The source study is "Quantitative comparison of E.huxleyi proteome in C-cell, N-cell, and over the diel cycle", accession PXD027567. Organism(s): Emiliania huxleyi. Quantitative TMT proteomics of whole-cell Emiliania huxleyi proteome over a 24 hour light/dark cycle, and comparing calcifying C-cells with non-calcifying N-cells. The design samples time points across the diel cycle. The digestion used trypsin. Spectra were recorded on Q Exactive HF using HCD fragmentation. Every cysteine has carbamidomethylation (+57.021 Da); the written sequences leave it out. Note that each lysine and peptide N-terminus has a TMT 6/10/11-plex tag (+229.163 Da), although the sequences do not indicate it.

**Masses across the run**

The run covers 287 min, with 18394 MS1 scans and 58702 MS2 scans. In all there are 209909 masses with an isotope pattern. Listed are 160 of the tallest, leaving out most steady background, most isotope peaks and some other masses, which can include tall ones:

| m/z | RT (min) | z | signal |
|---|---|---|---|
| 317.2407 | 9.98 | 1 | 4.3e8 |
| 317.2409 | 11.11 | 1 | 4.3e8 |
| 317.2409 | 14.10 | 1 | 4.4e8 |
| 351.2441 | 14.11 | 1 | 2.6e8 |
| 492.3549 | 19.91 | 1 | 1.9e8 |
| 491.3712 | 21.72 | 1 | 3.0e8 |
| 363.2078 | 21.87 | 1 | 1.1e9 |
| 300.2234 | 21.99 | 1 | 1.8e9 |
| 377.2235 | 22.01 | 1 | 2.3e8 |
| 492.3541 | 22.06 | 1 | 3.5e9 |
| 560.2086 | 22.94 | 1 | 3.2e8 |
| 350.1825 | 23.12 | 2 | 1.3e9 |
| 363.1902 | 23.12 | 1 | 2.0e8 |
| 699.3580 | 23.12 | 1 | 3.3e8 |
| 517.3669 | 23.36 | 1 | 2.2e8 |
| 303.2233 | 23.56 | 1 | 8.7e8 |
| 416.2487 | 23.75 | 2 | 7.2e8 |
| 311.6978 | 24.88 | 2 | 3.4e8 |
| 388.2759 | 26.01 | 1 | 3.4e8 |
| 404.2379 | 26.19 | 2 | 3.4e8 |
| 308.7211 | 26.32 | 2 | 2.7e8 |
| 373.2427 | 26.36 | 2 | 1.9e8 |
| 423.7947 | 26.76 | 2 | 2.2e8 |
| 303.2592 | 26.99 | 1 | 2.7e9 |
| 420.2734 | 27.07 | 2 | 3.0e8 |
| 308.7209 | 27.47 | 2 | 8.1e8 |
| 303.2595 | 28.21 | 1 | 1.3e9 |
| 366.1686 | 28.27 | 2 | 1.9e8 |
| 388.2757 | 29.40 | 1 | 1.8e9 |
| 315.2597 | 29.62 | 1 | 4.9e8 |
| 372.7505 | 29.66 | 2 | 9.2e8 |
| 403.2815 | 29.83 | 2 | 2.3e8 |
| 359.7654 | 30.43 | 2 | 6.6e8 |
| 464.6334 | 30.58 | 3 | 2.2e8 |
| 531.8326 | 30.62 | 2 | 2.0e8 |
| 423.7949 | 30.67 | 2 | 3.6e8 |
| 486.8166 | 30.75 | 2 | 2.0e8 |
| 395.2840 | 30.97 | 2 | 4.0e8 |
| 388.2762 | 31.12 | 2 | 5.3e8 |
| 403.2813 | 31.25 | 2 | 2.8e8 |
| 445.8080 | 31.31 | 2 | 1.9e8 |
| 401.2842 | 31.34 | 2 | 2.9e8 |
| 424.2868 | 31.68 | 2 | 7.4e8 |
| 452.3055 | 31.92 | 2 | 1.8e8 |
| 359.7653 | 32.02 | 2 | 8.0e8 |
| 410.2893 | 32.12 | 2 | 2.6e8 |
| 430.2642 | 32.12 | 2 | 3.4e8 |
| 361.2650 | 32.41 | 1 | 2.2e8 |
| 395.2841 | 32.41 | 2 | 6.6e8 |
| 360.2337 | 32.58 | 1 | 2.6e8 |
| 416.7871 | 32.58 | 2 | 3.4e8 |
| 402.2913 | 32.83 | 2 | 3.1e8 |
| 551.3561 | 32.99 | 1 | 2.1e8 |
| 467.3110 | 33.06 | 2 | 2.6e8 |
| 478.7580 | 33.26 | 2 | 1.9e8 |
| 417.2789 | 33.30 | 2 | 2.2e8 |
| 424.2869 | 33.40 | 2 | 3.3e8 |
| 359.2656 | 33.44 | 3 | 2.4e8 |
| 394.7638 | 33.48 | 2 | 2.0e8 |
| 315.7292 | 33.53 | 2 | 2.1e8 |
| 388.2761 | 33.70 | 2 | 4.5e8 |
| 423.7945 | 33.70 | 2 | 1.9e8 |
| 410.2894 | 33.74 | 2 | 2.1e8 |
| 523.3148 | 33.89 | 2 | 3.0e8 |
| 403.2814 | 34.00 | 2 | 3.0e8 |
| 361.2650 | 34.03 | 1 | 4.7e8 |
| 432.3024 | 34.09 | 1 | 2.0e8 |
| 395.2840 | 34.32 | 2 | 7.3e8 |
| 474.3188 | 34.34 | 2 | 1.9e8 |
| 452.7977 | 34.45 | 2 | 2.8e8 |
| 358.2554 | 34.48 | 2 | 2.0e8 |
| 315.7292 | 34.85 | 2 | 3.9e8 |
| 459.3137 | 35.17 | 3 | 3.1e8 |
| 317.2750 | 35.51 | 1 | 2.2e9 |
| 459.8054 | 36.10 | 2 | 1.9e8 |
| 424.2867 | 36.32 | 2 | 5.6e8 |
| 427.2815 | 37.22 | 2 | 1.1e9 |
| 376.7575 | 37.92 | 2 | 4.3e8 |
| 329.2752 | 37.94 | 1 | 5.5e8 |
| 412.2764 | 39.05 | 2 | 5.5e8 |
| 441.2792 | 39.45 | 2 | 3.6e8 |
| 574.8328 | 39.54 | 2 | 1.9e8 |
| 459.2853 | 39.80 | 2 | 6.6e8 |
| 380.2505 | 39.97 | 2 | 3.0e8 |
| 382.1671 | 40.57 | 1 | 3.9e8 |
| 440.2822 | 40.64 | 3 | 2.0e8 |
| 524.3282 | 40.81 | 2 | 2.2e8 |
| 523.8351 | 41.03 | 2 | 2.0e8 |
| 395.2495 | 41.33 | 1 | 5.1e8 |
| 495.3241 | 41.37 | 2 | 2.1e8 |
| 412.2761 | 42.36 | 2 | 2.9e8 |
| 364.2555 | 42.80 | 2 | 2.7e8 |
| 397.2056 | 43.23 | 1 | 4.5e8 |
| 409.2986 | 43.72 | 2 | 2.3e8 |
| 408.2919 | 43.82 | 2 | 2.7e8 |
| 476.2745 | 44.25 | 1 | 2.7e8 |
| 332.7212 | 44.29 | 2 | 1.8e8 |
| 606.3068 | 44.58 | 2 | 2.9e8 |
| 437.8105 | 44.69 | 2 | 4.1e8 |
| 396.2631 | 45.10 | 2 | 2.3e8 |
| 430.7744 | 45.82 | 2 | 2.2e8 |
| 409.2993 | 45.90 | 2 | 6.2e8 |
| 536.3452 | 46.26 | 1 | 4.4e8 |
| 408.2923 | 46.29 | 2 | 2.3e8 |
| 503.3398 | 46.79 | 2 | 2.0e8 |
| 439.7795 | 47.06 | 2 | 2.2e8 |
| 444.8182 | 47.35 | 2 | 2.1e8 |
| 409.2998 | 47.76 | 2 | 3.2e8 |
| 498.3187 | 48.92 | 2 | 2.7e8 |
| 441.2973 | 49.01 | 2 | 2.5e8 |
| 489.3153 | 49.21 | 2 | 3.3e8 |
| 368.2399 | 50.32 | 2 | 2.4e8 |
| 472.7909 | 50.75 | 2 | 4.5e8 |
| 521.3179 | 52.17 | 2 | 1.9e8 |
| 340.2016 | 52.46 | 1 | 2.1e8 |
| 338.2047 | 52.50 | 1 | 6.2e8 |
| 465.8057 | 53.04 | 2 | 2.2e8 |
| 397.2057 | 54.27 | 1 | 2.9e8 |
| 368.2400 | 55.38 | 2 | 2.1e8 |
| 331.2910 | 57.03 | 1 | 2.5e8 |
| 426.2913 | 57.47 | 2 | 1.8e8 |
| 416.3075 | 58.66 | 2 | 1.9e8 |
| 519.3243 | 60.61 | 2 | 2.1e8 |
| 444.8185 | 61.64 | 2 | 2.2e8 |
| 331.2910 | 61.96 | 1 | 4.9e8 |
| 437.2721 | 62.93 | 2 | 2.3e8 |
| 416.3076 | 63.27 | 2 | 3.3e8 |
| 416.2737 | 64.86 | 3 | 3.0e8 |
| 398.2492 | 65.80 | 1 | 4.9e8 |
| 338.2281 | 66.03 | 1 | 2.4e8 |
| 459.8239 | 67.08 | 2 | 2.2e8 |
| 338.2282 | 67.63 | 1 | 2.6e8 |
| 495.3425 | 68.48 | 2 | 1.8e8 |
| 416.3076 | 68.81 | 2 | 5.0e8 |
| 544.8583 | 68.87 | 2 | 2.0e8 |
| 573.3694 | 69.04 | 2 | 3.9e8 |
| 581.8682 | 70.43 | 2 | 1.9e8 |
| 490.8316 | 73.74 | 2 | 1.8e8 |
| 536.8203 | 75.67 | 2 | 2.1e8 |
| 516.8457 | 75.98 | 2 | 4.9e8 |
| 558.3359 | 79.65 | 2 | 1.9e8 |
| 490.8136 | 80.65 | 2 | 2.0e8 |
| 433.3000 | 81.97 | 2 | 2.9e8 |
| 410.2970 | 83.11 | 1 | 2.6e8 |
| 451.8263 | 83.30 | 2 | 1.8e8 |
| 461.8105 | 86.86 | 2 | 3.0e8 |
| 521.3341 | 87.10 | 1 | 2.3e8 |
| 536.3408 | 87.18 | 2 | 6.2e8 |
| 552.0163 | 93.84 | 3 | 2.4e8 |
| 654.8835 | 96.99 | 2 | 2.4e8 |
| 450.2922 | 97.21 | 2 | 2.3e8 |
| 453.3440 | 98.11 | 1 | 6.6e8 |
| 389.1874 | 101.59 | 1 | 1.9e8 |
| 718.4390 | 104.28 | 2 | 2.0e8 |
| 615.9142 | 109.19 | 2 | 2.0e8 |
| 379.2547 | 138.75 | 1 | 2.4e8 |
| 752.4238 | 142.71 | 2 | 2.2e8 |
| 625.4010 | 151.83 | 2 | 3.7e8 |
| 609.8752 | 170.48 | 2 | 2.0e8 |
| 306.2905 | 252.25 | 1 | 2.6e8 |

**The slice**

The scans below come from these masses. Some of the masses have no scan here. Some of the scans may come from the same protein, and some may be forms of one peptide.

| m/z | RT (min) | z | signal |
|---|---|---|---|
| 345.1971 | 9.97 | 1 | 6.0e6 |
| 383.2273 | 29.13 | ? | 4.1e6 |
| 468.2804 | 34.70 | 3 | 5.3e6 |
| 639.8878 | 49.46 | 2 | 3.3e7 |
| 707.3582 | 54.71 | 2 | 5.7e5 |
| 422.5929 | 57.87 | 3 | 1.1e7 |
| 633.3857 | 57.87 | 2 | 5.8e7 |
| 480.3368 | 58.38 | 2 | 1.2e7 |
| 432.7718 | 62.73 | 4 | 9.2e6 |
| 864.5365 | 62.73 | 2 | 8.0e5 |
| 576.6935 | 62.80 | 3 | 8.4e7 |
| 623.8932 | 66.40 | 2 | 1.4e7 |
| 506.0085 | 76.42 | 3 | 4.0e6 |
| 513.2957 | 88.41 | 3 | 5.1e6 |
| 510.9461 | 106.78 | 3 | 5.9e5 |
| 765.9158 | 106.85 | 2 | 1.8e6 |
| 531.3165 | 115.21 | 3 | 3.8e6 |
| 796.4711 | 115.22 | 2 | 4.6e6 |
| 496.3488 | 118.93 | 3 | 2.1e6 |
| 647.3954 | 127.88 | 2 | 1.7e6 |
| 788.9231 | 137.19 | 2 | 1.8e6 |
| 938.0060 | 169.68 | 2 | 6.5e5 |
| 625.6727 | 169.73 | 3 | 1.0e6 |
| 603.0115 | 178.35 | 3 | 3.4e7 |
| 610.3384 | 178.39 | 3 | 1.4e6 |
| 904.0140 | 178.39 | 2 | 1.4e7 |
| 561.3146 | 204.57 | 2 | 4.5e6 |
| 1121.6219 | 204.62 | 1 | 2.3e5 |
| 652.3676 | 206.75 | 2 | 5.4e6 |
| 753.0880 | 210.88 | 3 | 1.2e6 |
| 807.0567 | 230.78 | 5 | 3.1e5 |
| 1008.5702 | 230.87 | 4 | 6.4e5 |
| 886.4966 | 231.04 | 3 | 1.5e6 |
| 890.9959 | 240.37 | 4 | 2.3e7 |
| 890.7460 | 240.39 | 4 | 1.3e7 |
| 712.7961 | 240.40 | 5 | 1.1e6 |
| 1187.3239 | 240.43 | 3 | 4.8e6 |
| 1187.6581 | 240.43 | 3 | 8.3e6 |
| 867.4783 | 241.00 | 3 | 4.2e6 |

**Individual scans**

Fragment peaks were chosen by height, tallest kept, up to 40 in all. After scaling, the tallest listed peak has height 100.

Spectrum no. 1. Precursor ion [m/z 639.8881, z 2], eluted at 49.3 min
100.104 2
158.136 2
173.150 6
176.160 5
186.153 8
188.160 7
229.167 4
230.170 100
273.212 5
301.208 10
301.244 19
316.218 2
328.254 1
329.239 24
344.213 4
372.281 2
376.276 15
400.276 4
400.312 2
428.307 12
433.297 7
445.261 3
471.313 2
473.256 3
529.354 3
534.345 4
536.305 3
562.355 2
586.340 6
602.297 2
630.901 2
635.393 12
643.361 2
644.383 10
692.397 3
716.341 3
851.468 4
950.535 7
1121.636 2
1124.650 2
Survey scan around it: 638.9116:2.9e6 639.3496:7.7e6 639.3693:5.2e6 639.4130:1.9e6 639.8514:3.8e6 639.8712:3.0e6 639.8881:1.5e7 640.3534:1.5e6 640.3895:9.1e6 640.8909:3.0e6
Rank 1: VVTDTTGK [very high, 99%]
Protein: Rieske domain-containing protein (EMIHUDRAFT_432789, R1BIT6)
Ion assignments:
ion	m/z
y1	376.276
y2	433.297
y3	534.345
y4	635.393
y6	851.468
y7	950.535
b1	329.239
b2	428.307
b3	529.354
b4	644.383
a1	301.244
a2	400.312
cleaved tag	230.170

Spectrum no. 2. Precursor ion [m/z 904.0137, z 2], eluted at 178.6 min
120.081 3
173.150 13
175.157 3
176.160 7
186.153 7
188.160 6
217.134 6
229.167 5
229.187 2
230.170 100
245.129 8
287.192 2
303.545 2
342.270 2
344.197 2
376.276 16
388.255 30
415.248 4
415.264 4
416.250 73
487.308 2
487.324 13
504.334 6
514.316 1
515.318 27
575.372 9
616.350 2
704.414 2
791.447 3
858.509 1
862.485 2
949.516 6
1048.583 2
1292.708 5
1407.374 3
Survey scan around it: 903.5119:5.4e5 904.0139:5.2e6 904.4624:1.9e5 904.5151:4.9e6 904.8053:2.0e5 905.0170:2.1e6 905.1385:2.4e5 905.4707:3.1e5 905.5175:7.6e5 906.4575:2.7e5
Rank 1: WVPFVSASEAQK [very high, 99%]
Protein: Rieske domain-containing protein (EMIHUDRAFT_432789, R1BIT6)
Ion assignments:
ion	m/z
y1	376.276
y2	504.334
y3	575.372
y4	704.414
y5	791.447
y6	862.485
y7	949.516
y8	1048.583
y10	1292.708
b1	416.250
b2	515.318
b5	858.509
y2-NH3	487.308
a1	388.255
a2	487.324
internal-PF-CO	217.134
internal-PF	245.129
internal-VPF	344.197
F immonium	120.081
cleaved tag	230.170

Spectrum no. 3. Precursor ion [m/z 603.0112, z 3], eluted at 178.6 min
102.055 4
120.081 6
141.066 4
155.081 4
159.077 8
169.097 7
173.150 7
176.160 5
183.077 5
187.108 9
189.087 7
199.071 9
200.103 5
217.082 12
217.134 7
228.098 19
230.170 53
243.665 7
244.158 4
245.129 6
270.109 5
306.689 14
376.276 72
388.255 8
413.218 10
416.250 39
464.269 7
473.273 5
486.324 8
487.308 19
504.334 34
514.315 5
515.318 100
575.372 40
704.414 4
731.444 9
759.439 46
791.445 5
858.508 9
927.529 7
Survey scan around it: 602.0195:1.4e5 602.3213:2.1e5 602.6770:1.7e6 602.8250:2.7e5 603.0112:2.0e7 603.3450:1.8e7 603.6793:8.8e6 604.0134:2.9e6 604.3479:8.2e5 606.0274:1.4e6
Same neutral mass as scan 2, in a different charge state and at about the same time. The peaks in common include that scan's b1, b2, b5, y1, y2, y3, y4 and y5.
Rank 1: WVPFVSASEAQK [very high, 99%]
Protein: Rieske domain-containing protein (EMIHUDRAFT_432789, R1BIT6)
Ion assignments:
ion	m/z
y1	376.276
y2	504.334
y3	575.372
y4	704.414
y5	791.445
b1	416.250
b2	515.318
b4	759.439
b5	858.508
y2-H2O	486.324
y2-NH3	487.308
y2-NH3^2	244.158
b6-H2O	927.529
a1	388.255
a4	731.444
internal-SA-H2O	141.066
internal-SA	159.077
internal-VS-H2O	169.097
internal-VS	187.108
internal-SE-CO	189.087
internal-SE-H2O	199.071
internal-AQ	200.103
internal-SE	217.082
internal-PF-CO	217.134
internal-PF	245.129
E immonium	102.055
F immonium	120.081
cleaved tag	230.170

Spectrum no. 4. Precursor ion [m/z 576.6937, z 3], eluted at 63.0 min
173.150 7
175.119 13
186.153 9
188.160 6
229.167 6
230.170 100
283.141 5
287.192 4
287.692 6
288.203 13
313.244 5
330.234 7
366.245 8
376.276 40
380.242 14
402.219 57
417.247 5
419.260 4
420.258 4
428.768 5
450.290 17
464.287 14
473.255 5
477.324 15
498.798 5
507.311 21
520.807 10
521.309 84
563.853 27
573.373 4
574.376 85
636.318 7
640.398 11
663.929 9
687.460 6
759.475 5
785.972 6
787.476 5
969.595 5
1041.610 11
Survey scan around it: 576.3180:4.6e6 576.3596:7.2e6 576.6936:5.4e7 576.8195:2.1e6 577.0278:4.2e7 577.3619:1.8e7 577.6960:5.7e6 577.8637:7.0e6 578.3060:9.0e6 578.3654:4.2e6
Rank 1: GDKPANIPTK [very high, 99%]
Protein: Rieske domain-containing protein (EMIHUDRAFT_432789, R1BIT6)
Ion assignments:
ion	m/z
y1	376.276
y2	477.324
y3	574.376
y3^2	287.692
y4	687.460
y7	969.595
y8^2	663.929
b1	287.192
b2	402.219
b3	759.475
b3^2	380.242
b4^2	428.768
b5^2	464.287
b6	1041.610
b6^2	521.309
b4-NH3^2	420.258
internal-PAN	283.141
internal-KPAN	640.398
cleaved tag	230.170

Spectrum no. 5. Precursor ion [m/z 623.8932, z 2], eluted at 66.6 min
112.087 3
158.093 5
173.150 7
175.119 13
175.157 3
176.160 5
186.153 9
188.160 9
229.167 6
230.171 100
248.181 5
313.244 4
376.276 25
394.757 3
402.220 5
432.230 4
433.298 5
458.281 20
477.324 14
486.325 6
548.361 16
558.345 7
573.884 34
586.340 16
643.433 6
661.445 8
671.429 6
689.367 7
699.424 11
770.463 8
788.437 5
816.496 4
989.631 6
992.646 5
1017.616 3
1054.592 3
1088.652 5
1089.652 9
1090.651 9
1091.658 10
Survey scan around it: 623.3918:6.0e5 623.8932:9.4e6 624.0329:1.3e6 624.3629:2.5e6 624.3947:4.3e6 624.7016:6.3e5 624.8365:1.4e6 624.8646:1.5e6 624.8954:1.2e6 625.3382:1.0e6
Rank 1: DAGILATK [moderate, 70%]
Protein: Uncharacterized protein (EHUX00137_LOCUS6120, A0A7S3RQF1), if the peptide is right
Ion assignments:
ion	m/z
y1	376.276
y2	477.324
y3	548.361
y4	661.445
b4	586.340
b5	699.424
b6	770.463
y4-H2O	643.433
a4	558.345
a5	671.429
cleaved tag	230.171

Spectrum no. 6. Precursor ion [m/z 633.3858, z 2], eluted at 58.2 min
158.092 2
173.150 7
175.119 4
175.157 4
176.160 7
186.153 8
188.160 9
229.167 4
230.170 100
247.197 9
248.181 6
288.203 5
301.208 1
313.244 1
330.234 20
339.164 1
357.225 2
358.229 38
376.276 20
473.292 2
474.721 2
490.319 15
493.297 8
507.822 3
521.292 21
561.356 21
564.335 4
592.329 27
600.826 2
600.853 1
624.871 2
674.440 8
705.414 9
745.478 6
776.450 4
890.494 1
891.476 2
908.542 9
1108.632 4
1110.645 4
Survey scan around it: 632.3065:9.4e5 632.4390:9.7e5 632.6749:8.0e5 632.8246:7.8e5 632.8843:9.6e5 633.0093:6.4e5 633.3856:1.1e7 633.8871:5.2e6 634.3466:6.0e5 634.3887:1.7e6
Rank 1: QYAIANK [very high, 99%]
Protein: Rieske domain-containing protein (EMIHUDRAFT_432789, R1BIT6)
Ion assignments:
ion	m/z
y1	376.276
y2	490.319
y3	561.356
y4	674.440
y5	745.478
y6	908.542
b1	358.229
b2	521.292
b3	592.329
b4	705.414
b5	776.450
b6	890.494
y2-NH3	473.292
a1	330.234
a2	493.297
a3	564.335
precursor-NH3^2	624.871
cleaved tag	230.170

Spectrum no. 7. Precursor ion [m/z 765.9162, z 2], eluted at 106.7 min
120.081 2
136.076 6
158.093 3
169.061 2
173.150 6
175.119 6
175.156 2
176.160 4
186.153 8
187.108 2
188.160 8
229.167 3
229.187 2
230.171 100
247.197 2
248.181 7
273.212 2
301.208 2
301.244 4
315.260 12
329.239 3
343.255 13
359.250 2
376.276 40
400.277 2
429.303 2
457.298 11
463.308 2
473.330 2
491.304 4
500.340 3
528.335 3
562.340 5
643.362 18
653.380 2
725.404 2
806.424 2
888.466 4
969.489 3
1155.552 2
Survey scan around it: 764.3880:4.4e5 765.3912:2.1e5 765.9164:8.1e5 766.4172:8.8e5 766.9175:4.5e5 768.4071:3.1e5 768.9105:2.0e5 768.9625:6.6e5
Rank 1: LNADYYADK [very high, 99%]
Protein: BAR domain-containing protein (EHUX00137_LOCUS48404, A0A7S3X8Y6)
Ion assignments:
ion	m/z
y1	376.276
y2	491.304
y3	562.340
y4	725.404
y5	888.466
b1	343.255
b2	457.298
b3	528.335
b4	643.362
b5	806.424
b6	969.489
b8	1155.552
y1-NH3	359.250
a1	315.260
a2	429.303
a3	500.340
Y immonium	136.076
cleaved tag	230.171

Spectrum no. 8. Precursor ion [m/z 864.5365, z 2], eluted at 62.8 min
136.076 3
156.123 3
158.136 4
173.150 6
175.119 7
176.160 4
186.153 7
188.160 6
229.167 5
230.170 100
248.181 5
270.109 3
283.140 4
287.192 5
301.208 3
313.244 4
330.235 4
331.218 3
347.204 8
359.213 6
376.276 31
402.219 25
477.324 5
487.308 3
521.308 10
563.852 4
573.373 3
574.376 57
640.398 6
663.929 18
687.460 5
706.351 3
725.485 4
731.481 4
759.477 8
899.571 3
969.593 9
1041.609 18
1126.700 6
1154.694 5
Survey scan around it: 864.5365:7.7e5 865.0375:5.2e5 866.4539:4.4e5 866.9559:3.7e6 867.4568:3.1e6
The same neutral mass as scan 4, in a different charge state and at about the same time. Recurring here: that scan's b6, b6^2, y1, y2, y3, y4, y7 and y8^2.
Rank 1: GDKPANIPTK [very high, 99%]
Protein: Rieske domain-containing protein (EMIHUDRAFT_432789, R1BIT6)
Ion assignments:
ion	m/z
y1	376.276
y2	477.324
y3	574.376
y4	687.460
y7	969.593
y8^2	663.929
b1	287.192
b2	402.219
b3	759.477
b6	1041.609
b6^2	521.308
b7	1154.694
a3	731.481
a7	1126.700
internal-PAN	283.140
internal-KPAN	640.398
cleaved tag	230.170

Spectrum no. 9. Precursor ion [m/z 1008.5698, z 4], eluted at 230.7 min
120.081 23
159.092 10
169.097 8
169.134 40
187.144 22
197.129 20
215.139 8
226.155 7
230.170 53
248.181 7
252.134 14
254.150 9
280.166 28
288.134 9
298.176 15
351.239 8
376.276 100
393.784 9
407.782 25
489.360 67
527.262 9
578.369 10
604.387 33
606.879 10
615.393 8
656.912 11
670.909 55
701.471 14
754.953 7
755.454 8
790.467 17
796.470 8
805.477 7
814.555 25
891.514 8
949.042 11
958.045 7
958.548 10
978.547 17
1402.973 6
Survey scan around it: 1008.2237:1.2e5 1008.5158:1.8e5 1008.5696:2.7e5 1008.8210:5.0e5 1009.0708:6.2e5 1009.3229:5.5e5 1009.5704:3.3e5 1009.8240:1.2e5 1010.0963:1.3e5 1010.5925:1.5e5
Rank 1: NKLPPFGQPATFGTIGAGTITDPVTLSTWDLK [high, 90%]
Protein: Rieske domain-containing protein (EMIHUDRAFT_432789, R1BIT6)
Ion assignments:
ion	m/z
y1	376.276
y2	489.360
y3	604.387
y4	790.467
y5	891.514
y6	978.547
b2	701.471
b2^2	351.239
b3	814.555
b3^2	407.782
b6^2	578.369
b7^2	606.879
b8^2	670.909
b10^2	754.953
b11^2	805.477
b14^2	958.045
b11-H2O^2	796.470
b14-H2O^2	949.042
internal-PA	169.097
internal-PV-CO	169.134
internal-TI-CO	187.144
internal-PV	197.129
internal-TI	215.139
internal-PVT-H2O	280.166
internal-TW	288.134
internal-PVT	298.176
internal-PPFGQ	527.262
F immonium	120.081
W immonium	159.092
cleaved tag	230.170
b10^2 M+1	755.454
b14^2 M+1	958.548

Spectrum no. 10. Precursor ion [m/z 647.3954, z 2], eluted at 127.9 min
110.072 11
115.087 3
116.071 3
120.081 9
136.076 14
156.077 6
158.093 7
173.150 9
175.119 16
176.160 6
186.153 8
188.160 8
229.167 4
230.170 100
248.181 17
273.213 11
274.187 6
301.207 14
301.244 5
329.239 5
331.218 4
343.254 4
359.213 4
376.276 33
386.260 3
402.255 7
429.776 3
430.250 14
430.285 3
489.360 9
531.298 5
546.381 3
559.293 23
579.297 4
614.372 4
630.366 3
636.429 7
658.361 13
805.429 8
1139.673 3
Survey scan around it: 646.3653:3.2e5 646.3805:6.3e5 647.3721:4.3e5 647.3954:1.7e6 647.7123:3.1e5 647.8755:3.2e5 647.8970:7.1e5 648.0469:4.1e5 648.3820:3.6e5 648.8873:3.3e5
Rank 1: AEEVFLK [very high, 99%]
Protein: a variant or close relative of BAR domain-containing protein (EHUX00137_LOCUS48404, A0A7S3X8Y6)
Ion assignments:
ion	m/z
y1	376.276
y2	489.360
y3	636.429
b1	301.207
b2	430.250
b3	559.293
b4	658.361
b5	805.429
a1	273.213
a2	402.255
a3	531.298
a4	630.366
F immonium	120.081
cleaved tag	230.170

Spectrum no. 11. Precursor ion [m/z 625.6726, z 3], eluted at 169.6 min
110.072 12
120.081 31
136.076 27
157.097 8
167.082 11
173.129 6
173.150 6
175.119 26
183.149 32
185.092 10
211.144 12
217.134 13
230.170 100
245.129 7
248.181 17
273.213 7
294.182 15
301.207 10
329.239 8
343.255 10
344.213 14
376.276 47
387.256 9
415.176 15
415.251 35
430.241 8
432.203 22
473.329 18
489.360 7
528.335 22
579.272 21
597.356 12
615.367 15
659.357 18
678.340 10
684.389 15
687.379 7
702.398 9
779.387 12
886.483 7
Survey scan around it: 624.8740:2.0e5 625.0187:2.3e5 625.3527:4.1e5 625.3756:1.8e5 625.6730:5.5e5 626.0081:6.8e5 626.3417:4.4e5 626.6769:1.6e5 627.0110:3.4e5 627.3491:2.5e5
Rank 1: NALSSPSPLTVFPCR [very high, 99%]
Protein: Rieske domain-containing protein (EMIHUDRAFT_432789, R1BIT6)
Ion assignments:
ion	m/z
y1	175.119
y3	432.203
y4	579.272
y5	678.340
y6	779.387
b1	344.213
b2	415.251
b3	528.335
b4	615.367
b5	702.398
b7	886.483
y3-NH3	415.176
b4-H2O	597.356
b5-H2O	684.389
a2	387.256
F immonium	120.081
cleaved tag	230.170

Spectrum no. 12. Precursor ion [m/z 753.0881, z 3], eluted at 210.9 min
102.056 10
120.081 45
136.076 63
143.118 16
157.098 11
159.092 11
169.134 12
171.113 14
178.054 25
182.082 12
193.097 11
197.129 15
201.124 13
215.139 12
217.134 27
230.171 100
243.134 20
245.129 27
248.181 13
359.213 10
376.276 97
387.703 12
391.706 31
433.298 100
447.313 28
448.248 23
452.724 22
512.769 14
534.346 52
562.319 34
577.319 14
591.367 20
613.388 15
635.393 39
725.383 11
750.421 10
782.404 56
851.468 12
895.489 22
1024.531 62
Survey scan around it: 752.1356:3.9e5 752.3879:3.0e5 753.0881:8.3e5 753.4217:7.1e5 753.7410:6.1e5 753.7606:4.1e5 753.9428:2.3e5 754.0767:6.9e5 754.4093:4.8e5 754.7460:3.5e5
Against scan 1, the neutral mass is about 978.48 Da heavier. Recurring here: that scan's y1, y2, y3, y4 and y6.
Rank 1: GFQYGLEIAVVTDTTGK [very high, 99%]
Protein: Rieske domain-containing protein (EMIHUDRAFT_432789, R1BIT6)
Ion assignments:
ion	m/z
y1	376.276
y2	433.298
y3	534.346
y4	635.393
y5	750.421
y6	851.468
b3	562.319
b4	725.383
b5	782.404
b6	895.489
b7	1024.531
internal-GL-CO	143.118
internal-GL	171.113
internal-VT	201.124
internal-LE-CO	215.139
internal-LE	243.134
E immonium	102.056
F immonium	120.081
Y immonium	136.076
cleaved tag	230.171

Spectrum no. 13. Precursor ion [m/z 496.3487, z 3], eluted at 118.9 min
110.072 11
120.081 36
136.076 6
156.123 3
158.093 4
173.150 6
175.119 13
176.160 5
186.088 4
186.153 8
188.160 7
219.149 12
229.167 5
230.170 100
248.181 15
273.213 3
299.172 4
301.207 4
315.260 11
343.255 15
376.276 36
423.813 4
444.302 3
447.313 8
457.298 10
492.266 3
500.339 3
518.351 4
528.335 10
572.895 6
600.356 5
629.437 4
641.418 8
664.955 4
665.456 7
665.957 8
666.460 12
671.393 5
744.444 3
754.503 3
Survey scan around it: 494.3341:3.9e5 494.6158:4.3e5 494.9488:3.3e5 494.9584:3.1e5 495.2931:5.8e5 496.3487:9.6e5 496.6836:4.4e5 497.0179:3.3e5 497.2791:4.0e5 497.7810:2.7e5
Rank 1: LNAIIKK [very high, 99%]
Protein: Serine/threonine-protein phosphatase (EMIHUDRAFT_351312, R1G017)
Ion assignments:
ion	m/z
y1	376.276
y3^2	423.813
y6^2	572.895
b1	343.255
b2	457.298
b3	528.335
b4	641.418
b5	754.503
a1	315.260
a3	500.339
internal-NAI	299.172
cleaved tag	230.170

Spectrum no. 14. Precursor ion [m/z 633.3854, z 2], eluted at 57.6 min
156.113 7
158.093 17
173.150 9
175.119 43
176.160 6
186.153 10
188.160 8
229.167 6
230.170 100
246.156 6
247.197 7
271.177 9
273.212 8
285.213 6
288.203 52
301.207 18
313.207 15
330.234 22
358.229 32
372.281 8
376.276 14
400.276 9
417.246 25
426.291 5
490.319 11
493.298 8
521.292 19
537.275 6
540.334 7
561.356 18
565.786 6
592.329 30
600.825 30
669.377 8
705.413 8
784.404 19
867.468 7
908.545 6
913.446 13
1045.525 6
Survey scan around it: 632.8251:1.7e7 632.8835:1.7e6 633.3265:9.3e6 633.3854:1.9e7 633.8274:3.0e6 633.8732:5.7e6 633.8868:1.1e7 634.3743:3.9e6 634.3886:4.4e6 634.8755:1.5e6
Same precursor as scan 6. Shared peaks include that scan's b1, b2, b3, b4, y1, y2, y3 and y6.
Rank 1: QYAIANK [very high, 99%]
Protein: Rieske domain-containing protein (EMIHUDRAFT_432789, R1BIT6)
Ion assignments:
ion	m/z
y1	376.276
y2	490.319
y3	561.356
y6	908.545
b1	358.229
b2	521.292
b3	592.329
b4	705.413
a1	330.234
a2	493.298
cleaved tag	230.170

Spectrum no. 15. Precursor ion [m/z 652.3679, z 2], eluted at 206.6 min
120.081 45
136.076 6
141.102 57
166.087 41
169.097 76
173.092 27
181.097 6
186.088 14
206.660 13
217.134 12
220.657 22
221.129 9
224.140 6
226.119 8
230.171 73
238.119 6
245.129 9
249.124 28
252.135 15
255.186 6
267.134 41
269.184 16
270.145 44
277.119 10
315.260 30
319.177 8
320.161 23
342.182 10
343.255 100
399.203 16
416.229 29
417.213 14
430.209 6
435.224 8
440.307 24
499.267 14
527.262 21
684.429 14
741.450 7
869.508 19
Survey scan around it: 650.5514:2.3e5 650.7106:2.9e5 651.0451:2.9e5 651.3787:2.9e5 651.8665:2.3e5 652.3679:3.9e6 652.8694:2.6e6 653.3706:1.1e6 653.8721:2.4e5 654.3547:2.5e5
Rank 1: LPPFGQPATF [very high, 99%]
Protein: Rieske domain-containing protein (EMIHUDRAFT_432789, R1BIT6)
Ion assignments:
ion	m/z
y1	166.087
y2	267.134
y4	435.224
b1	343.255
b2	440.307
b4	684.429
b5	741.450
b6	869.508
y2-H2O	249.124
y3-H2O	320.161
y4-H2O	417.213
a1	315.260
internal-PA-CO	141.102
internal-PA	169.097
internal-AT	173.092
internal-GQ	186.088
internal-PF-CO	217.134
internal-QP	226.119
internal-PF	245.129
internal-PAT-H2O	252.135
internal-PAT	270.145
internal-PPF	342.182
internal-PPFG	399.203
internal-PFGQ	430.209
internal-PPFGQ	527.262
F immonium	120.081
cleaved tag	230.171

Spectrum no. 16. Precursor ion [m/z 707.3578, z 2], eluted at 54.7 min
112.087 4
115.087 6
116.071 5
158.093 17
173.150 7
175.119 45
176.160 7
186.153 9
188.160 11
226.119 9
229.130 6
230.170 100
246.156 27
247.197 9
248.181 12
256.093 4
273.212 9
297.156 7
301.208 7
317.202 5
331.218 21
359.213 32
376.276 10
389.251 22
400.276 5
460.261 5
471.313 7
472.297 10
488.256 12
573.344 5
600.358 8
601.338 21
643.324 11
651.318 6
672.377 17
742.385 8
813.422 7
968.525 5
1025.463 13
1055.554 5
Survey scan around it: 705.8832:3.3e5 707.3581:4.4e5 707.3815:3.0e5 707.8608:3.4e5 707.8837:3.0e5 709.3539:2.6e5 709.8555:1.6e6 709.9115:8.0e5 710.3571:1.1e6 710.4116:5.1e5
Rank 1: EEYTTGDLTR [moderate, 70%]
Protein: Uncharacterized protein (EHUX00137_LOCUS6120, A0A7S3RQF1), if the peptide is right
Ion assignments:
ion	m/z
y1	175.119
y3	389.251
b1	359.213
b2	488.256
b3	651.318
b7	1025.463
y1-NH3	158.093
a1	331.218
a2	460.261
R-NH3 immonium	112.087
cleaved tag	230.170
Probable co-eluting peptide: ELEAPAGAAEAR [z=2] - y2 246.156, b2 472.297, b3 601.338, b4 672.377, y8 742.385, y9 813.422, b8 968.525, y11 1055.554

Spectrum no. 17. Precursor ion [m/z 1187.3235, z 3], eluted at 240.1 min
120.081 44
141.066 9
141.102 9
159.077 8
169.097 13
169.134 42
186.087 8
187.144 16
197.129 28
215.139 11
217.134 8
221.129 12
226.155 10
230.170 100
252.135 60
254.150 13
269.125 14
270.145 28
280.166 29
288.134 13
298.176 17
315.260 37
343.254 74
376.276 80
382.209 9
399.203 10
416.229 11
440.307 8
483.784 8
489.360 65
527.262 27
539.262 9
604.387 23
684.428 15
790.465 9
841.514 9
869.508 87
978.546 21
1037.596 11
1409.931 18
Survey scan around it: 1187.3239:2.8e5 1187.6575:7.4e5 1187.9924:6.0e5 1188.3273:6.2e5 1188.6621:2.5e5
Relative to scan 9, this peptide measures about 471.30 Da lighter. The peaks in common include scan 9's y1, y2, y3, y4 and y6. Shifted by that mass: scan 9's b3 to 343.254 (b1 here).
Rank 1: LPPFGQPATFGTIGAGTITDPVTLSTWDLK [high, 90%]
Protein: Rieske domain-containing protein (EMIHUDRAFT_432789, R1BIT6)
Ion assignments:
ion	m/z
y1	376.276
y2	489.360
y3	604.387
y4	790.465
y6	978.546
b1	343.254
b2	440.307
b4	684.428
b6	869.508
b8	1037.596
a1	315.260
a6	841.514
internal-GT-H2O	141.066
internal-PA-CO	141.102
internal-GT	159.077
internal-PA	169.097
internal-PV-CO	169.134
internal-GQ	186.087
internal-TI-CO	187.144
internal-PV	197.129
internal-TI	215.139
internal-PAT-H2O	252.135
internal-PAT	270.145
internal-PVT-H2O	280.166
internal-TW	288.134
internal-PVT	298.176
internal-PPFG	399.203
internal-PPFGQ	527.262
F immonium	120.081
cleaved tag	230.170

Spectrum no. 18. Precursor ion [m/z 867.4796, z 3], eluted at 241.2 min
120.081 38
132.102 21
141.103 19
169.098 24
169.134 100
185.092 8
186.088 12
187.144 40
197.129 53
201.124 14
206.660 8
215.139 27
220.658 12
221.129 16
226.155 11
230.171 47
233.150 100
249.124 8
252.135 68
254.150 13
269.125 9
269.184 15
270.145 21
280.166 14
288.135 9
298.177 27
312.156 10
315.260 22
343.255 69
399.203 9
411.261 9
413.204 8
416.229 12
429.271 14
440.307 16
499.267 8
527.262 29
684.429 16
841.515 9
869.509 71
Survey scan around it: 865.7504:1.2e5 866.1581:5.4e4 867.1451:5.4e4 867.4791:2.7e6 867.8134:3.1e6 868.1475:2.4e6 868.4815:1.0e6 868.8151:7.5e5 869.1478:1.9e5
Against scan 17, the neutral mass is about 959.53 Da lighter. Shared peaks include scan 17's b1, b2, b4 and b6.
Rank 1: LPPFGQPATFGTIGAGTITDPVTL [high, 90%]
Protein: Rieske domain-containing protein (EMIHUDRAFT_432789, R1BIT6)
Ion assignments:
ion	m/z
y1	132.102
y2	233.150
y4	429.271
b1	343.255
b2	440.307
b4	684.429
b6	869.509
y2-H2O	215.139
y4-H2O	411.261
a1	315.260
a6	841.515
internal-GAG	186.088
internal-PAT-H2O	252.135
internal-PAT	270.145
internal-PVT-H2O	280.166
internal-PVT	298.177
internal-DPV	312.156
internal-PPFG	399.203
internal-TDPV	413.204
internal-PPFGQ	527.262
F immonium	120.081
cleaved tag	230.171

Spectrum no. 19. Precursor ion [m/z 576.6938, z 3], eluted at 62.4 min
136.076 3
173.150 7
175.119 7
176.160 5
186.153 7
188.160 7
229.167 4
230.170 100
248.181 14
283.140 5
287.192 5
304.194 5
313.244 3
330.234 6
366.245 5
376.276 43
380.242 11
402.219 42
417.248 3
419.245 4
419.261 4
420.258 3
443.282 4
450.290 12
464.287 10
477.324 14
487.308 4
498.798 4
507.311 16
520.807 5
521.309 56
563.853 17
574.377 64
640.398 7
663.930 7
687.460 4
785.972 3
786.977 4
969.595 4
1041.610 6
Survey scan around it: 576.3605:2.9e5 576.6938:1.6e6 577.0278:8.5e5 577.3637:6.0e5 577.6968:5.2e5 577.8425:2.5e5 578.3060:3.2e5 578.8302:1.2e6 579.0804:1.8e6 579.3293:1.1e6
Same precursor as scan 4. The peaks in common include scan 4's b6, b6^2, y1, y2, y3, y4, y7 and y8^2.
Rank 1: GDKPANIPTK [very high, 99%]
Protein: Rieske domain-containing protein (EMIHUDRAFT_432789, R1BIT6)
Ion assignments:
ion	m/z
y1	376.276
y2	477.324
y3	574.377
y4	687.460
y7	969.595
y8^2	663.930
b1	287.192
b2	402.219
b3^2	380.242
b5^2	464.287
b6	1041.610
b6^2	521.309
b4-NH3^2	420.258
internal-PAN	283.140
internal-KPAN	640.398
cleaved tag	230.170

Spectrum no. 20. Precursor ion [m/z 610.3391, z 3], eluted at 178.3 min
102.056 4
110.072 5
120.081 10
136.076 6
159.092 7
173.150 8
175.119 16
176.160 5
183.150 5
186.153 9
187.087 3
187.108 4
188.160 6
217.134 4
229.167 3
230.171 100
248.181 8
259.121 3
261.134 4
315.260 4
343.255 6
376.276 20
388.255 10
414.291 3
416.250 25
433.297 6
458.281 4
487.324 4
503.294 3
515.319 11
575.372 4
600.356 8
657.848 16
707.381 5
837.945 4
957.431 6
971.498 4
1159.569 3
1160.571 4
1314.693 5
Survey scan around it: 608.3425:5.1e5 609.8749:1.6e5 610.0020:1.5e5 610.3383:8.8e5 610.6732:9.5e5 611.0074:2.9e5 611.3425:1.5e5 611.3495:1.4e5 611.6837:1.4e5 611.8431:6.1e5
Rank 1: WVPFVSASEAQK plus a sodium ion in place of a proton (+21.982 Da), site not determined [low, 40%]
Protein: Rieske domain-containing protein (EMIHUDRAFT_432789, R1BIT6), if the peptide is right
Ion assignments:
ion	m/z
y1	376.276
y3	575.372
y7	971.498
y10	1314.693
y10^2	657.848
y11^2	707.381
b1	416.250
b2	515.319
a1	388.255
a2	487.324
F immonium	120.081
W immonium	159.092
cleaved tag	230.171

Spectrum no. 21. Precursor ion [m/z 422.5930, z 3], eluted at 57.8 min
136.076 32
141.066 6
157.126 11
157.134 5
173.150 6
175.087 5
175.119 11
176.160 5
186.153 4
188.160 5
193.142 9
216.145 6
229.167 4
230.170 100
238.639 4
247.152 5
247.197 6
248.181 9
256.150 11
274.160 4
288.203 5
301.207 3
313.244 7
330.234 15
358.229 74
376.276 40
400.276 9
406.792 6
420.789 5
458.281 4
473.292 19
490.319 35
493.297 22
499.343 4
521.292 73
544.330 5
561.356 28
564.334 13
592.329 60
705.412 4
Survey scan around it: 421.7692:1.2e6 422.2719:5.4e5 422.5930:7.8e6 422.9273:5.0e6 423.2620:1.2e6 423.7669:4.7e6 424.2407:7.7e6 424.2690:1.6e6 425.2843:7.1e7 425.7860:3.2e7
Same neutral mass as scan 6, at another charge and at about the same time. Shared peaks include that scan's b1, b2, b3, b4, y1, y2 and y3.
Rank 1: QYAIANK [very high, 98%]
Protein: Rieske domain-containing protein (EMIHUDRAFT_432789, R1BIT6)
Ion assignments:
ion	m/z
y1	376.276
y2	490.319
y3	561.356
b1	358.229
b2	521.292
b3	592.329
b4	705.412
y2-NH3	473.292
y3-NH3	544.330
a1	330.234
a2	493.297
a3	564.334
Y immonium	136.076
cleaved tag	230.170

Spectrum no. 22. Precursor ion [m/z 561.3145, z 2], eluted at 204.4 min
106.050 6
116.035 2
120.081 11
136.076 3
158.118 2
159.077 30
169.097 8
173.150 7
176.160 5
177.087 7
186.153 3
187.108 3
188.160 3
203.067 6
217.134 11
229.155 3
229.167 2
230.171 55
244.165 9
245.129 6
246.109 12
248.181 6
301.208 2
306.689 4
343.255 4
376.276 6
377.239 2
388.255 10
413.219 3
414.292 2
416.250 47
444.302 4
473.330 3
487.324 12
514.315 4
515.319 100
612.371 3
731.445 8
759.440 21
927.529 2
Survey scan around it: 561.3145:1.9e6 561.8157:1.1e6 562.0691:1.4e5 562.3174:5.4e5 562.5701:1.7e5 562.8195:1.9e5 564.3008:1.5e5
Compared with scan 3, the neutral mass is about 685.40 Da lighter. The peaks in common include that scan's b1, b2 and b4. Moved by the same mass: scan 3's y5 to 106.050 (y1 here).
Rank 1: WVPFVSAS [very high, 99%]
Protein: Rieske domain-containing protein (EMIHUDRAFT_432789, R1BIT6)
Ion assignments:
ion	m/z
y1	106.050
y2	177.087
b1	416.250
b2	515.319
b3	612.371
b4	759.440
y2-H2O	159.077
y3-H2O	246.109
b6-H2O	927.529
a1	388.255
a2	487.324
a4	731.445
internal-VS-H2O	169.097
internal-VS	187.108
internal-PF-CO	217.134
internal-PF	245.129
F immonium	120.081
cleaved tag	230.171

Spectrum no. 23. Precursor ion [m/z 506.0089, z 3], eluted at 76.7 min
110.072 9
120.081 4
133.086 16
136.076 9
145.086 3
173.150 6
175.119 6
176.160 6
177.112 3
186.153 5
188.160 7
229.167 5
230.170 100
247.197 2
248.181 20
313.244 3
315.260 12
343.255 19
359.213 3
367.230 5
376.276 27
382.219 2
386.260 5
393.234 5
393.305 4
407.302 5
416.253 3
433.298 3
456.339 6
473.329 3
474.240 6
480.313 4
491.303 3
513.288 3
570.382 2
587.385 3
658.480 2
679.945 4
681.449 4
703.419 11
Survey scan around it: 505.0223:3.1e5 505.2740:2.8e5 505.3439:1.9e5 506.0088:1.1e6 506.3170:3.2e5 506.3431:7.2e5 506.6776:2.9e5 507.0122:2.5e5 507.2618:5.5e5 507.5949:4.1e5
Rank 1: ILKPTEK [low, 50%]
Protein: Serine/threonine-protein phosphatase (EMIHUDRAFT_351312, R1G017), if the peptide is right
Ion assignments:
ion	m/z
y1	376.276
y4	703.419
y6^2	587.385
b1	343.255
b2	456.339
b3^2	407.302
a1	315.260
cleaved tag	230.170

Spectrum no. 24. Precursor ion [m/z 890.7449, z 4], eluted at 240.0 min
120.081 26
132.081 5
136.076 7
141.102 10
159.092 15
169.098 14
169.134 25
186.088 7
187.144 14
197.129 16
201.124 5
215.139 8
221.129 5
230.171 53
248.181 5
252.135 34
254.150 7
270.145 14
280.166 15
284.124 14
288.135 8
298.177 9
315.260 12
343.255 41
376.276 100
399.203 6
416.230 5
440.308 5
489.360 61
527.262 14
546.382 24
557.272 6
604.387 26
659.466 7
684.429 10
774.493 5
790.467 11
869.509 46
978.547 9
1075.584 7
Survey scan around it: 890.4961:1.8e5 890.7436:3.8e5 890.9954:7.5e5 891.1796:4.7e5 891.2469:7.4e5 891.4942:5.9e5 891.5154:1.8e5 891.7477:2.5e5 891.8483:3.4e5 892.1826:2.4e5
The same neutral mass as scan 17, at another charge and at about the same time. The peaks in common include that scan's b2, b4, b6, y1, y2, y3, y4 and y6.
Rank 1: LPPFGQPATFGTIGAGTITDPVTLSTWDLK [high, 90%]
Protein: Rieske domain-containing protein (EMIHUDRAFT_432789, R1BIT6)
Ion assignments:
ion	m/z
y1	376.276
y2	489.360
y3	604.387
y4	790.467
y6	978.547
b1	343.255
b2	440.308
b4	684.429
b6	869.509
a1	315.260
internal-PA-CO	141.102
internal-PA	169.098
internal-PV-CO	169.134
internal-GQ	186.088
internal-TI-CO	187.144
internal-PV	197.129
internal-VT	201.124
internal-TI	215.139
internal-PAT-H2O	252.135
internal-PAT	270.145
internal-PVT-H2O	280.166
internal-TW	288.135
internal-PVT	298.177
internal-PPFG	399.203
internal-PPFGQ	527.262
F immonium	120.081
W immonium	159.092
cleaved tag	230.171

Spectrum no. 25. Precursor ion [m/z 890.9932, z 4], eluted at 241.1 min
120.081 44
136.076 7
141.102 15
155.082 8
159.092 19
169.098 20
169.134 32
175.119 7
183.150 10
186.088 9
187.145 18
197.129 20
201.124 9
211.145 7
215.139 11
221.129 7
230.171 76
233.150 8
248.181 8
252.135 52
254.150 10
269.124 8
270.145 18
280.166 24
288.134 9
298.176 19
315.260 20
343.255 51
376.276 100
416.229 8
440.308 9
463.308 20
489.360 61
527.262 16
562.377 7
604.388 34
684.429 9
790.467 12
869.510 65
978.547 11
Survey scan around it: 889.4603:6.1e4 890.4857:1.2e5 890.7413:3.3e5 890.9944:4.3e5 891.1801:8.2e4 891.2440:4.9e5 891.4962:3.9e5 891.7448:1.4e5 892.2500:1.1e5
Rank 1: LPPFGQPATFGTIGAGTITDPVTLSTWDLK picked at isotope +1 [high, 90%]
Protein: Rieske domain-containing protein (EMIHUDRAFT_432789, R1BIT6)
Ion assignments:
ion	m/z
y1	376.276
y2	489.360
y3	604.388
y4	790.467
y6	978.547
b1	343.255
b2	440.308
b4	684.429
b6	869.510
a1	315.260
internal-PA-CO	141.102
internal-PA	169.098
internal-PV-CO	169.134
internal-GQ	186.088
internal-TI-CO	187.145
internal-PV	197.129
internal-VT	201.124
internal-TI	215.139
internal-PAT-H2O	252.135
internal-PAT	270.145
internal-PVT-H2O	280.166
internal-TW	288.134
internal-PVT	298.176
internal-PPFGQ	527.262
F immonium	120.081
W immonium	159.092
cleaved tag	230.171

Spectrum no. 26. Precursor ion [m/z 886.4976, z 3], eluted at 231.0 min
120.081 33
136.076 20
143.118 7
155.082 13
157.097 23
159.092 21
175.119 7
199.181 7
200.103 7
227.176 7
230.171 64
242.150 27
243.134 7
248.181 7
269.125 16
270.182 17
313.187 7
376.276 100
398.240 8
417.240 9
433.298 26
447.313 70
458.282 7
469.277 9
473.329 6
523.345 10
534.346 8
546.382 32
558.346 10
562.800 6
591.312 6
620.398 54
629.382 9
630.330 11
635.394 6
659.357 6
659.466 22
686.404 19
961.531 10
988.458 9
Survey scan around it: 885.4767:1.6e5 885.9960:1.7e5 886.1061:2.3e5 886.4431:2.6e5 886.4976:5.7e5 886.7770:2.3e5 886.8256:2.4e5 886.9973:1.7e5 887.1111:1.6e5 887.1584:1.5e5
Rank 1: GTAVAGFQYGLEIAVVTDTTGK picked at isotope +1 [high, 90%]
Protein: Rieske domain-containing protein (EMIHUDRAFT_432789, R1BIT6)
Ion assignments:
ion	m/z
y1	376.276
y2	433.298
y3	534.346
y4	635.394
b4	558.346
b5	629.382
b6	686.404
b8	961.531
internal-AVA	242.150
internal-AVV	270.182
F immonium	120.081
Y immonium	136.076
cleaved tag	230.171

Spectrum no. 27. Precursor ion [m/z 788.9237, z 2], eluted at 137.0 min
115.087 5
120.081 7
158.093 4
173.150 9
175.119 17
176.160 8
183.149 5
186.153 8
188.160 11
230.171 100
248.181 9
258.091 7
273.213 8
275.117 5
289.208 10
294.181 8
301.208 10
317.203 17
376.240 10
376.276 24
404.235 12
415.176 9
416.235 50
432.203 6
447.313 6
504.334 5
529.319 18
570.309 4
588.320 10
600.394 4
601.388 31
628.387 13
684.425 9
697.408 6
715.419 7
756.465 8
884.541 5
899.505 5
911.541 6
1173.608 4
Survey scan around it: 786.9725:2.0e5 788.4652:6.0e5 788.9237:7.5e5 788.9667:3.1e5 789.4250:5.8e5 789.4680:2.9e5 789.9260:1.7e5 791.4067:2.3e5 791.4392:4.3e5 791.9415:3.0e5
Compared with scan 11, the neutral mass is about 298.16 Da lighter. Recurring here: scan 11's y1 and y3. Moved by the same mass: that scan's b4 to 317.203 (b1 here), b5 to 404.235 (b2 here), b7 to 588.320 (b4 here).
Rank 1: SSPSPLTVFPCR [very high, 99%]
Protein: Rieske domain-containing protein (EMIHUDRAFT_432789, R1BIT6)
Ion assignments:
ion	m/z
y1	175.119
y3	432.203
y10	1173.608
b1	317.203
b2	404.235
b4	588.320
b7	899.505
y1-NH3	158.093
y3-NH3	415.176
b4-H2O	570.309
a1	289.208
a2	376.240
F immonium	120.081
cleaved tag	230.171

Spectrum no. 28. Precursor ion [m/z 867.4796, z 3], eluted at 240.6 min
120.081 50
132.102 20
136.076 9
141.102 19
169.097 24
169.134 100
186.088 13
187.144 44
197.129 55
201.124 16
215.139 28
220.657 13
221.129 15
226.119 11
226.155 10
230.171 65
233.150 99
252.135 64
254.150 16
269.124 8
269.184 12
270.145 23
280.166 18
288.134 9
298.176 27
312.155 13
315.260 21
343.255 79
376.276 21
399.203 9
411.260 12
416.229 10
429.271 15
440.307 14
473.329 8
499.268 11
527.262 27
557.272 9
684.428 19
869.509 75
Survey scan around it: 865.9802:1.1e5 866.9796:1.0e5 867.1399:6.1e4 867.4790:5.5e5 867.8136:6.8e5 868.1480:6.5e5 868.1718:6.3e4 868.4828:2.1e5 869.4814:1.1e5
The same precursor as scan 18. The peaks in common include scan 18's b1, b2, b4, b6, y1, y2 and y4.
Rank 1: LPPFGQPATFGTIGAGTITDPVTL [high, 90%]
Protein: Rieske domain-containing protein (EMIHUDRAFT_432789, R1BIT6)
Ion assignments:
ion	m/z
y1	132.102
y2	233.150
y4	429.271
b1	343.255
b2	440.307
b4	684.428
b6	869.509
y2-H2O	215.139
y4-H2O	411.260
a1	315.260
internal-GAG	186.088
internal-PAT-H2O	252.135
internal-PAT	270.145
internal-PVT-H2O	280.166
internal-PVT	298.176
internal-DPV	312.155
internal-PPFG	399.203
internal-PPFGQ	527.262
F immonium	120.081
cleaved tag	230.171

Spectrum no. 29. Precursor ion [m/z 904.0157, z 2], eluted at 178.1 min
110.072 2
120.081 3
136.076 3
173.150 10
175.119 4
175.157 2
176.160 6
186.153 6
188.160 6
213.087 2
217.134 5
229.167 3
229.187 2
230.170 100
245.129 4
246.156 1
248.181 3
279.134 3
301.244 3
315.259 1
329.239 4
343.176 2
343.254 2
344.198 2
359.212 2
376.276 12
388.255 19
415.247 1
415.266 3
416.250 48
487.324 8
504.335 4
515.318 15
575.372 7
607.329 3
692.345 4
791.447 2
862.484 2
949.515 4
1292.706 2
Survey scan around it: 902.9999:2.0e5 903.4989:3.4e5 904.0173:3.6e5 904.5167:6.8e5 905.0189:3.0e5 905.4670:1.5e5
Same precursor as scan 2. The peaks in common include scan 2's b2, y1, y2, y3, y5, y6, y7 and y10.
Rank 1: WVPFVSASEAQK [very high, 99%]
Protein: Rieske domain-containing protein (EMIHUDRAFT_432789, R1BIT6)
Ion assignments:
ion	m/z
y1	376.276
y2	504.335
y3	575.372
y5	791.447
y6	862.484
y7	949.515
y10	1292.706
b1	416.250
b2	515.318
a1	388.255
a2	487.324
internal-VPF	344.198
F immonium	120.081
cleaved tag	230.170

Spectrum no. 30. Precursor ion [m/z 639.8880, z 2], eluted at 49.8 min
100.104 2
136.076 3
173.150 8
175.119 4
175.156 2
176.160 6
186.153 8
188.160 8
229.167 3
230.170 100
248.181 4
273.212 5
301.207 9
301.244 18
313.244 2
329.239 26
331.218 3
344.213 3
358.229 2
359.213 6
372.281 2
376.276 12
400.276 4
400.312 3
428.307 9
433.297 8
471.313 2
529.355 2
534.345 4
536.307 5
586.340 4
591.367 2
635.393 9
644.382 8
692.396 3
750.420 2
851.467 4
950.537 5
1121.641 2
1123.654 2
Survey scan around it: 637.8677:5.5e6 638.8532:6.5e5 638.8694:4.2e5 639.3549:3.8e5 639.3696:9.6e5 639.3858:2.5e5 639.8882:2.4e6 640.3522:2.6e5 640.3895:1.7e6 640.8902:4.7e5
The same precursor as scan 1. Shared peaks include that scan's b3, b4, y1, y2, y3, y4, y6 and y7.
Rank 1: VVTDTTGK [very high, 99%]
Protein: Rieske domain-containing protein (EMIHUDRAFT_432789, R1BIT6)
Ion assignments:
ion	m/z
y1	376.276
y2	433.297
y3	534.345
y4	635.393
y5	750.420
y6	851.467
y7	950.537
b1	329.239
b2	428.307
b3	529.355
b4	644.382
a1	301.244
a2	400.312
cleaved tag	230.170

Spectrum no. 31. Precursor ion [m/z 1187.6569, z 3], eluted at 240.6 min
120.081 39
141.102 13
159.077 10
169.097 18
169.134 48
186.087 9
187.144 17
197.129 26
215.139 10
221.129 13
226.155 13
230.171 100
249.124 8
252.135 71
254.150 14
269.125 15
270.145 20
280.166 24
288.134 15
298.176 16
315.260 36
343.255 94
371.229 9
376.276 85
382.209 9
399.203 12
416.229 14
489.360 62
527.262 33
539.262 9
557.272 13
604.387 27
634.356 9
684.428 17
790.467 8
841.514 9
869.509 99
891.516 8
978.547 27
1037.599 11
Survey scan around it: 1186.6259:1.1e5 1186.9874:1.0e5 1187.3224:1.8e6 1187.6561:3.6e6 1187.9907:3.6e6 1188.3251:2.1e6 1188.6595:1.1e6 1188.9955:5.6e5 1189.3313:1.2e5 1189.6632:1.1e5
Rank 1: LPPFGQPATFGTIGAGTITDPVTLSTWDLK picked at isotope +1 [high, 90%]
Protein: Rieske domain-containing protein (EMIHUDRAFT_432789, R1BIT6)
Ion assignments:
ion	m/z
y1	376.276
y2	489.360
y3	604.387
y4	790.467
y5	891.516
y6	978.547
b1	343.255
b4	684.428
b6	869.509
b8	1037.599
a1	315.260
a6	841.514
internal-PA-CO	141.102
internal-GT	159.077
internal-PA	169.097
internal-PV-CO	169.134
internal-GQ	186.087
internal-TI-CO	187.144
internal-PV	197.129
internal-TI	215.139
internal-TF-CO	221.129
internal-TF	249.124
internal-PAT-H2O	252.135
internal-PAT	270.145
internal-PVT-H2O	280.166
internal-TW	288.134
internal-PVT	298.176
internal-PPFG	399.203
internal-PPFGQ	527.262
F immonium	120.081
cleaved tag	230.171

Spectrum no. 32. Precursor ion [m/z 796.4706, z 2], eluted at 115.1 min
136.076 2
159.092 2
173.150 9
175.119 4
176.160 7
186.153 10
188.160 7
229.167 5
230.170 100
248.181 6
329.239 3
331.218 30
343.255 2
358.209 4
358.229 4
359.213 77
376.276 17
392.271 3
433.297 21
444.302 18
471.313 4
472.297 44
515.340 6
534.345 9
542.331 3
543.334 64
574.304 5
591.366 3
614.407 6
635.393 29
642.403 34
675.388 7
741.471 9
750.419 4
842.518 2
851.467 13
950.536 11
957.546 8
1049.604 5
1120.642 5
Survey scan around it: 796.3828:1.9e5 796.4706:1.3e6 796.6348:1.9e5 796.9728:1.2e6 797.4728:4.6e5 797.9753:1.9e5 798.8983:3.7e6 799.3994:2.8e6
Relative to scan 1, the neutral mass is about 313.16 Da heavier. Recurring here: that scan's y1, y2, y3, y4, y6 and y7. Shifted by that mass: scan 1's b1 to 642.403 (b4 here), b2 to 741.471 (b5 here), b3 to 842.518 (b6 here), b4 to 957.546 (b7 here).
Rank 1: EIAVVTDTTGK [very high, 99%]
Protein: Rieske domain-containing protein (EMIHUDRAFT_432789, R1BIT6)
Ion assignments:
ion	m/z
y1	376.276
y2	433.297
y3	534.345
y4	635.393
y5	750.419
y6	851.467
y7	950.536
y8	1049.604
y9	1120.642
b1	359.213
b2	472.297
b3	543.334
b4	642.403
b5	741.471
b6	842.518
b7	957.546
a1	331.218
a2	444.302
a3	515.340
a4	614.407
cleaved tag	230.170

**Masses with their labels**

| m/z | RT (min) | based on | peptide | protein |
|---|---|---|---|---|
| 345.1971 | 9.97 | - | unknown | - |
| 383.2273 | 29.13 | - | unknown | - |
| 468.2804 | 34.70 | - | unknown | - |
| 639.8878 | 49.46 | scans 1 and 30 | VVTDTTGK | Rieske domain-containing protein (R1BIT6) |
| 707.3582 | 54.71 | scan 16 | EEYTTGDLTR (uncertain) | Uncharacterized protein (A0A7S3RQF1), if the peptide is right |
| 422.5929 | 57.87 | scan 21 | QYAIANK | Rieske domain-containing protein (R1BIT6) |
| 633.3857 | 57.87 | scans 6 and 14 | QYAIANK | Rieske domain-containing protein (R1BIT6) |
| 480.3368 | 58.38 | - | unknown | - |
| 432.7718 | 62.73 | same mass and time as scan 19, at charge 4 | GDKPANIPTK | Rieske domain-containing protein (R1BIT6) |
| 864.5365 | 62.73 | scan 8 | GDKPANIPTK | Rieske domain-containing protein (R1BIT6) |
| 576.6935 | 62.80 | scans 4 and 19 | GDKPANIPTK | Rieske domain-containing protein (R1BIT6) |
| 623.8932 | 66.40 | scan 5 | DAGILATK (uncertain) | Uncharacterized protein (A0A7S3RQF1), if the peptide is right |
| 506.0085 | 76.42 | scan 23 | ILKPTEK (only a guess) | Serine/threonine-protein phosphatase (R1G017), if the peptide is right |
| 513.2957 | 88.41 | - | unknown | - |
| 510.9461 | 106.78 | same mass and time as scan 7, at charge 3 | LNADYYADK | BAR domain-containing protein (A0A7S3X8Y6) |
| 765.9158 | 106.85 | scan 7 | LNADYYADK | BAR domain-containing protein (A0A7S3X8Y6) |
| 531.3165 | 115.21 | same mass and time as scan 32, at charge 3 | EIAVVTDTTGK | Rieske domain-containing protein (R1BIT6) |
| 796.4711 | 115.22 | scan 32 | EIAVVTDTTGK | Rieske domain-containing protein (R1BIT6) |
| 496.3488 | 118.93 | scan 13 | LNAIIKK | Serine/threonine-protein phosphatase (R1G017) |
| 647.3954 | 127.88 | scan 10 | AEEVFLK | a variant or close relative of BAR domain-containing protein (A0A7S3X8Y6) |
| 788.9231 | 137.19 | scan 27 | SSPSPLTVFPCR | Rieske domain-containing protein (R1BIT6) |
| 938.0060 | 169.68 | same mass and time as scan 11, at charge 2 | NALSSPSPLTVFPCR | Rieske domain-containing protein (R1BIT6) |
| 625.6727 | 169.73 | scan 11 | NALSSPSPLTVFPCR | Rieske domain-containing protein (R1BIT6) |
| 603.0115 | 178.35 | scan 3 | WVPFVSASEAQK | Rieske domain-containing protein (R1BIT6) |
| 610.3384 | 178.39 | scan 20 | WVPFVSASEAQK with a sodium ion in place of a proton (+21.982 Da) (unlocalised) (only a guess) | Rieske domain-containing protein (R1BIT6), if the peptide is right |
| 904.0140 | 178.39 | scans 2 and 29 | WVPFVSASEAQK | Rieske domain-containing protein (R1BIT6) |
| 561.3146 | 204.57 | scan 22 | WVPFVSAS | Rieske domain-containing protein (R1BIT6) |
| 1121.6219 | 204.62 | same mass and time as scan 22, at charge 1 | WVPFVSAS | Rieske domain-containing protein (R1BIT6) |
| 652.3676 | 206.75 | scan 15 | LPPFGQPATF | Rieske domain-containing protein (R1BIT6) |
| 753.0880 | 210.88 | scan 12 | GFQYGLEIAVVTDTTGK | Rieske domain-containing protein (R1BIT6) |
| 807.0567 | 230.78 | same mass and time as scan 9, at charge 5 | NKLPPFGQPATFGTIGAGTITDPVTLSTWDLK | Rieske domain-containing protein (R1BIT6) |
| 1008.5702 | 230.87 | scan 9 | NKLPPFGQPATFGTIGAGTITDPVTLSTWDLK | Rieske domain-containing protein (R1BIT6) |
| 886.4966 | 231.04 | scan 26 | GTAVAGFQYGLEIAVVTDTTGK picked at isotope +1 | Rieske domain-containing protein (R1BIT6) |
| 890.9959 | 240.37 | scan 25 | LPPFGQPATFGTIGAGTITDPVTLSTWDLK picked at isotope +1 | Rieske domain-containing protein (R1BIT6) |
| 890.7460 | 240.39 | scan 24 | LPPFGQPATFGTIGAGTITDPVTLSTWDLK | Rieske domain-containing protein (R1BIT6) |
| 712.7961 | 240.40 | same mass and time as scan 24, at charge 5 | LPPFGQPATFGTIGAGTITDPVTLSTWDLK | Rieske domain-containing protein (R1BIT6) |
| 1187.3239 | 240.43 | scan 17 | LPPFGQPATFGTIGAGTITDPVTLSTWDLK | Rieske domain-containing protein (R1BIT6) |
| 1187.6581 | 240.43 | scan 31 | LPPFGQPATFGTIGAGTITDPVTLSTWDLK picked at isotope +1 | Rieske domain-containing protein (R1BIT6) |
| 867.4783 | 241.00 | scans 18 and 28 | LPPFGQPATFGTIGAGTITDPVTL | Rieske domain-containing protein (R1BIT6) |

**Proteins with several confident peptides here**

- Scans 1, 2, 3, 4, 6, 8, 9, 11, 12, 14, 15, 17, 18, 19, 21, 22, 24, 25, 26, 27, 28, 29, 30, 31 and 32: 14 peptides of Rieske domain-containing protein (EMIHUDRAFT_432789, R1BIT6). These scans cover residues 35-44, 47-117 and 138-152 of its 190 residues. Scan 20 may belong here too.
- Scans 7 and 10: 2 peptides of BAR domain-containing protein (EHUX00137_LOCUS48404, A0A7S3X8Y6) or of its close relatives.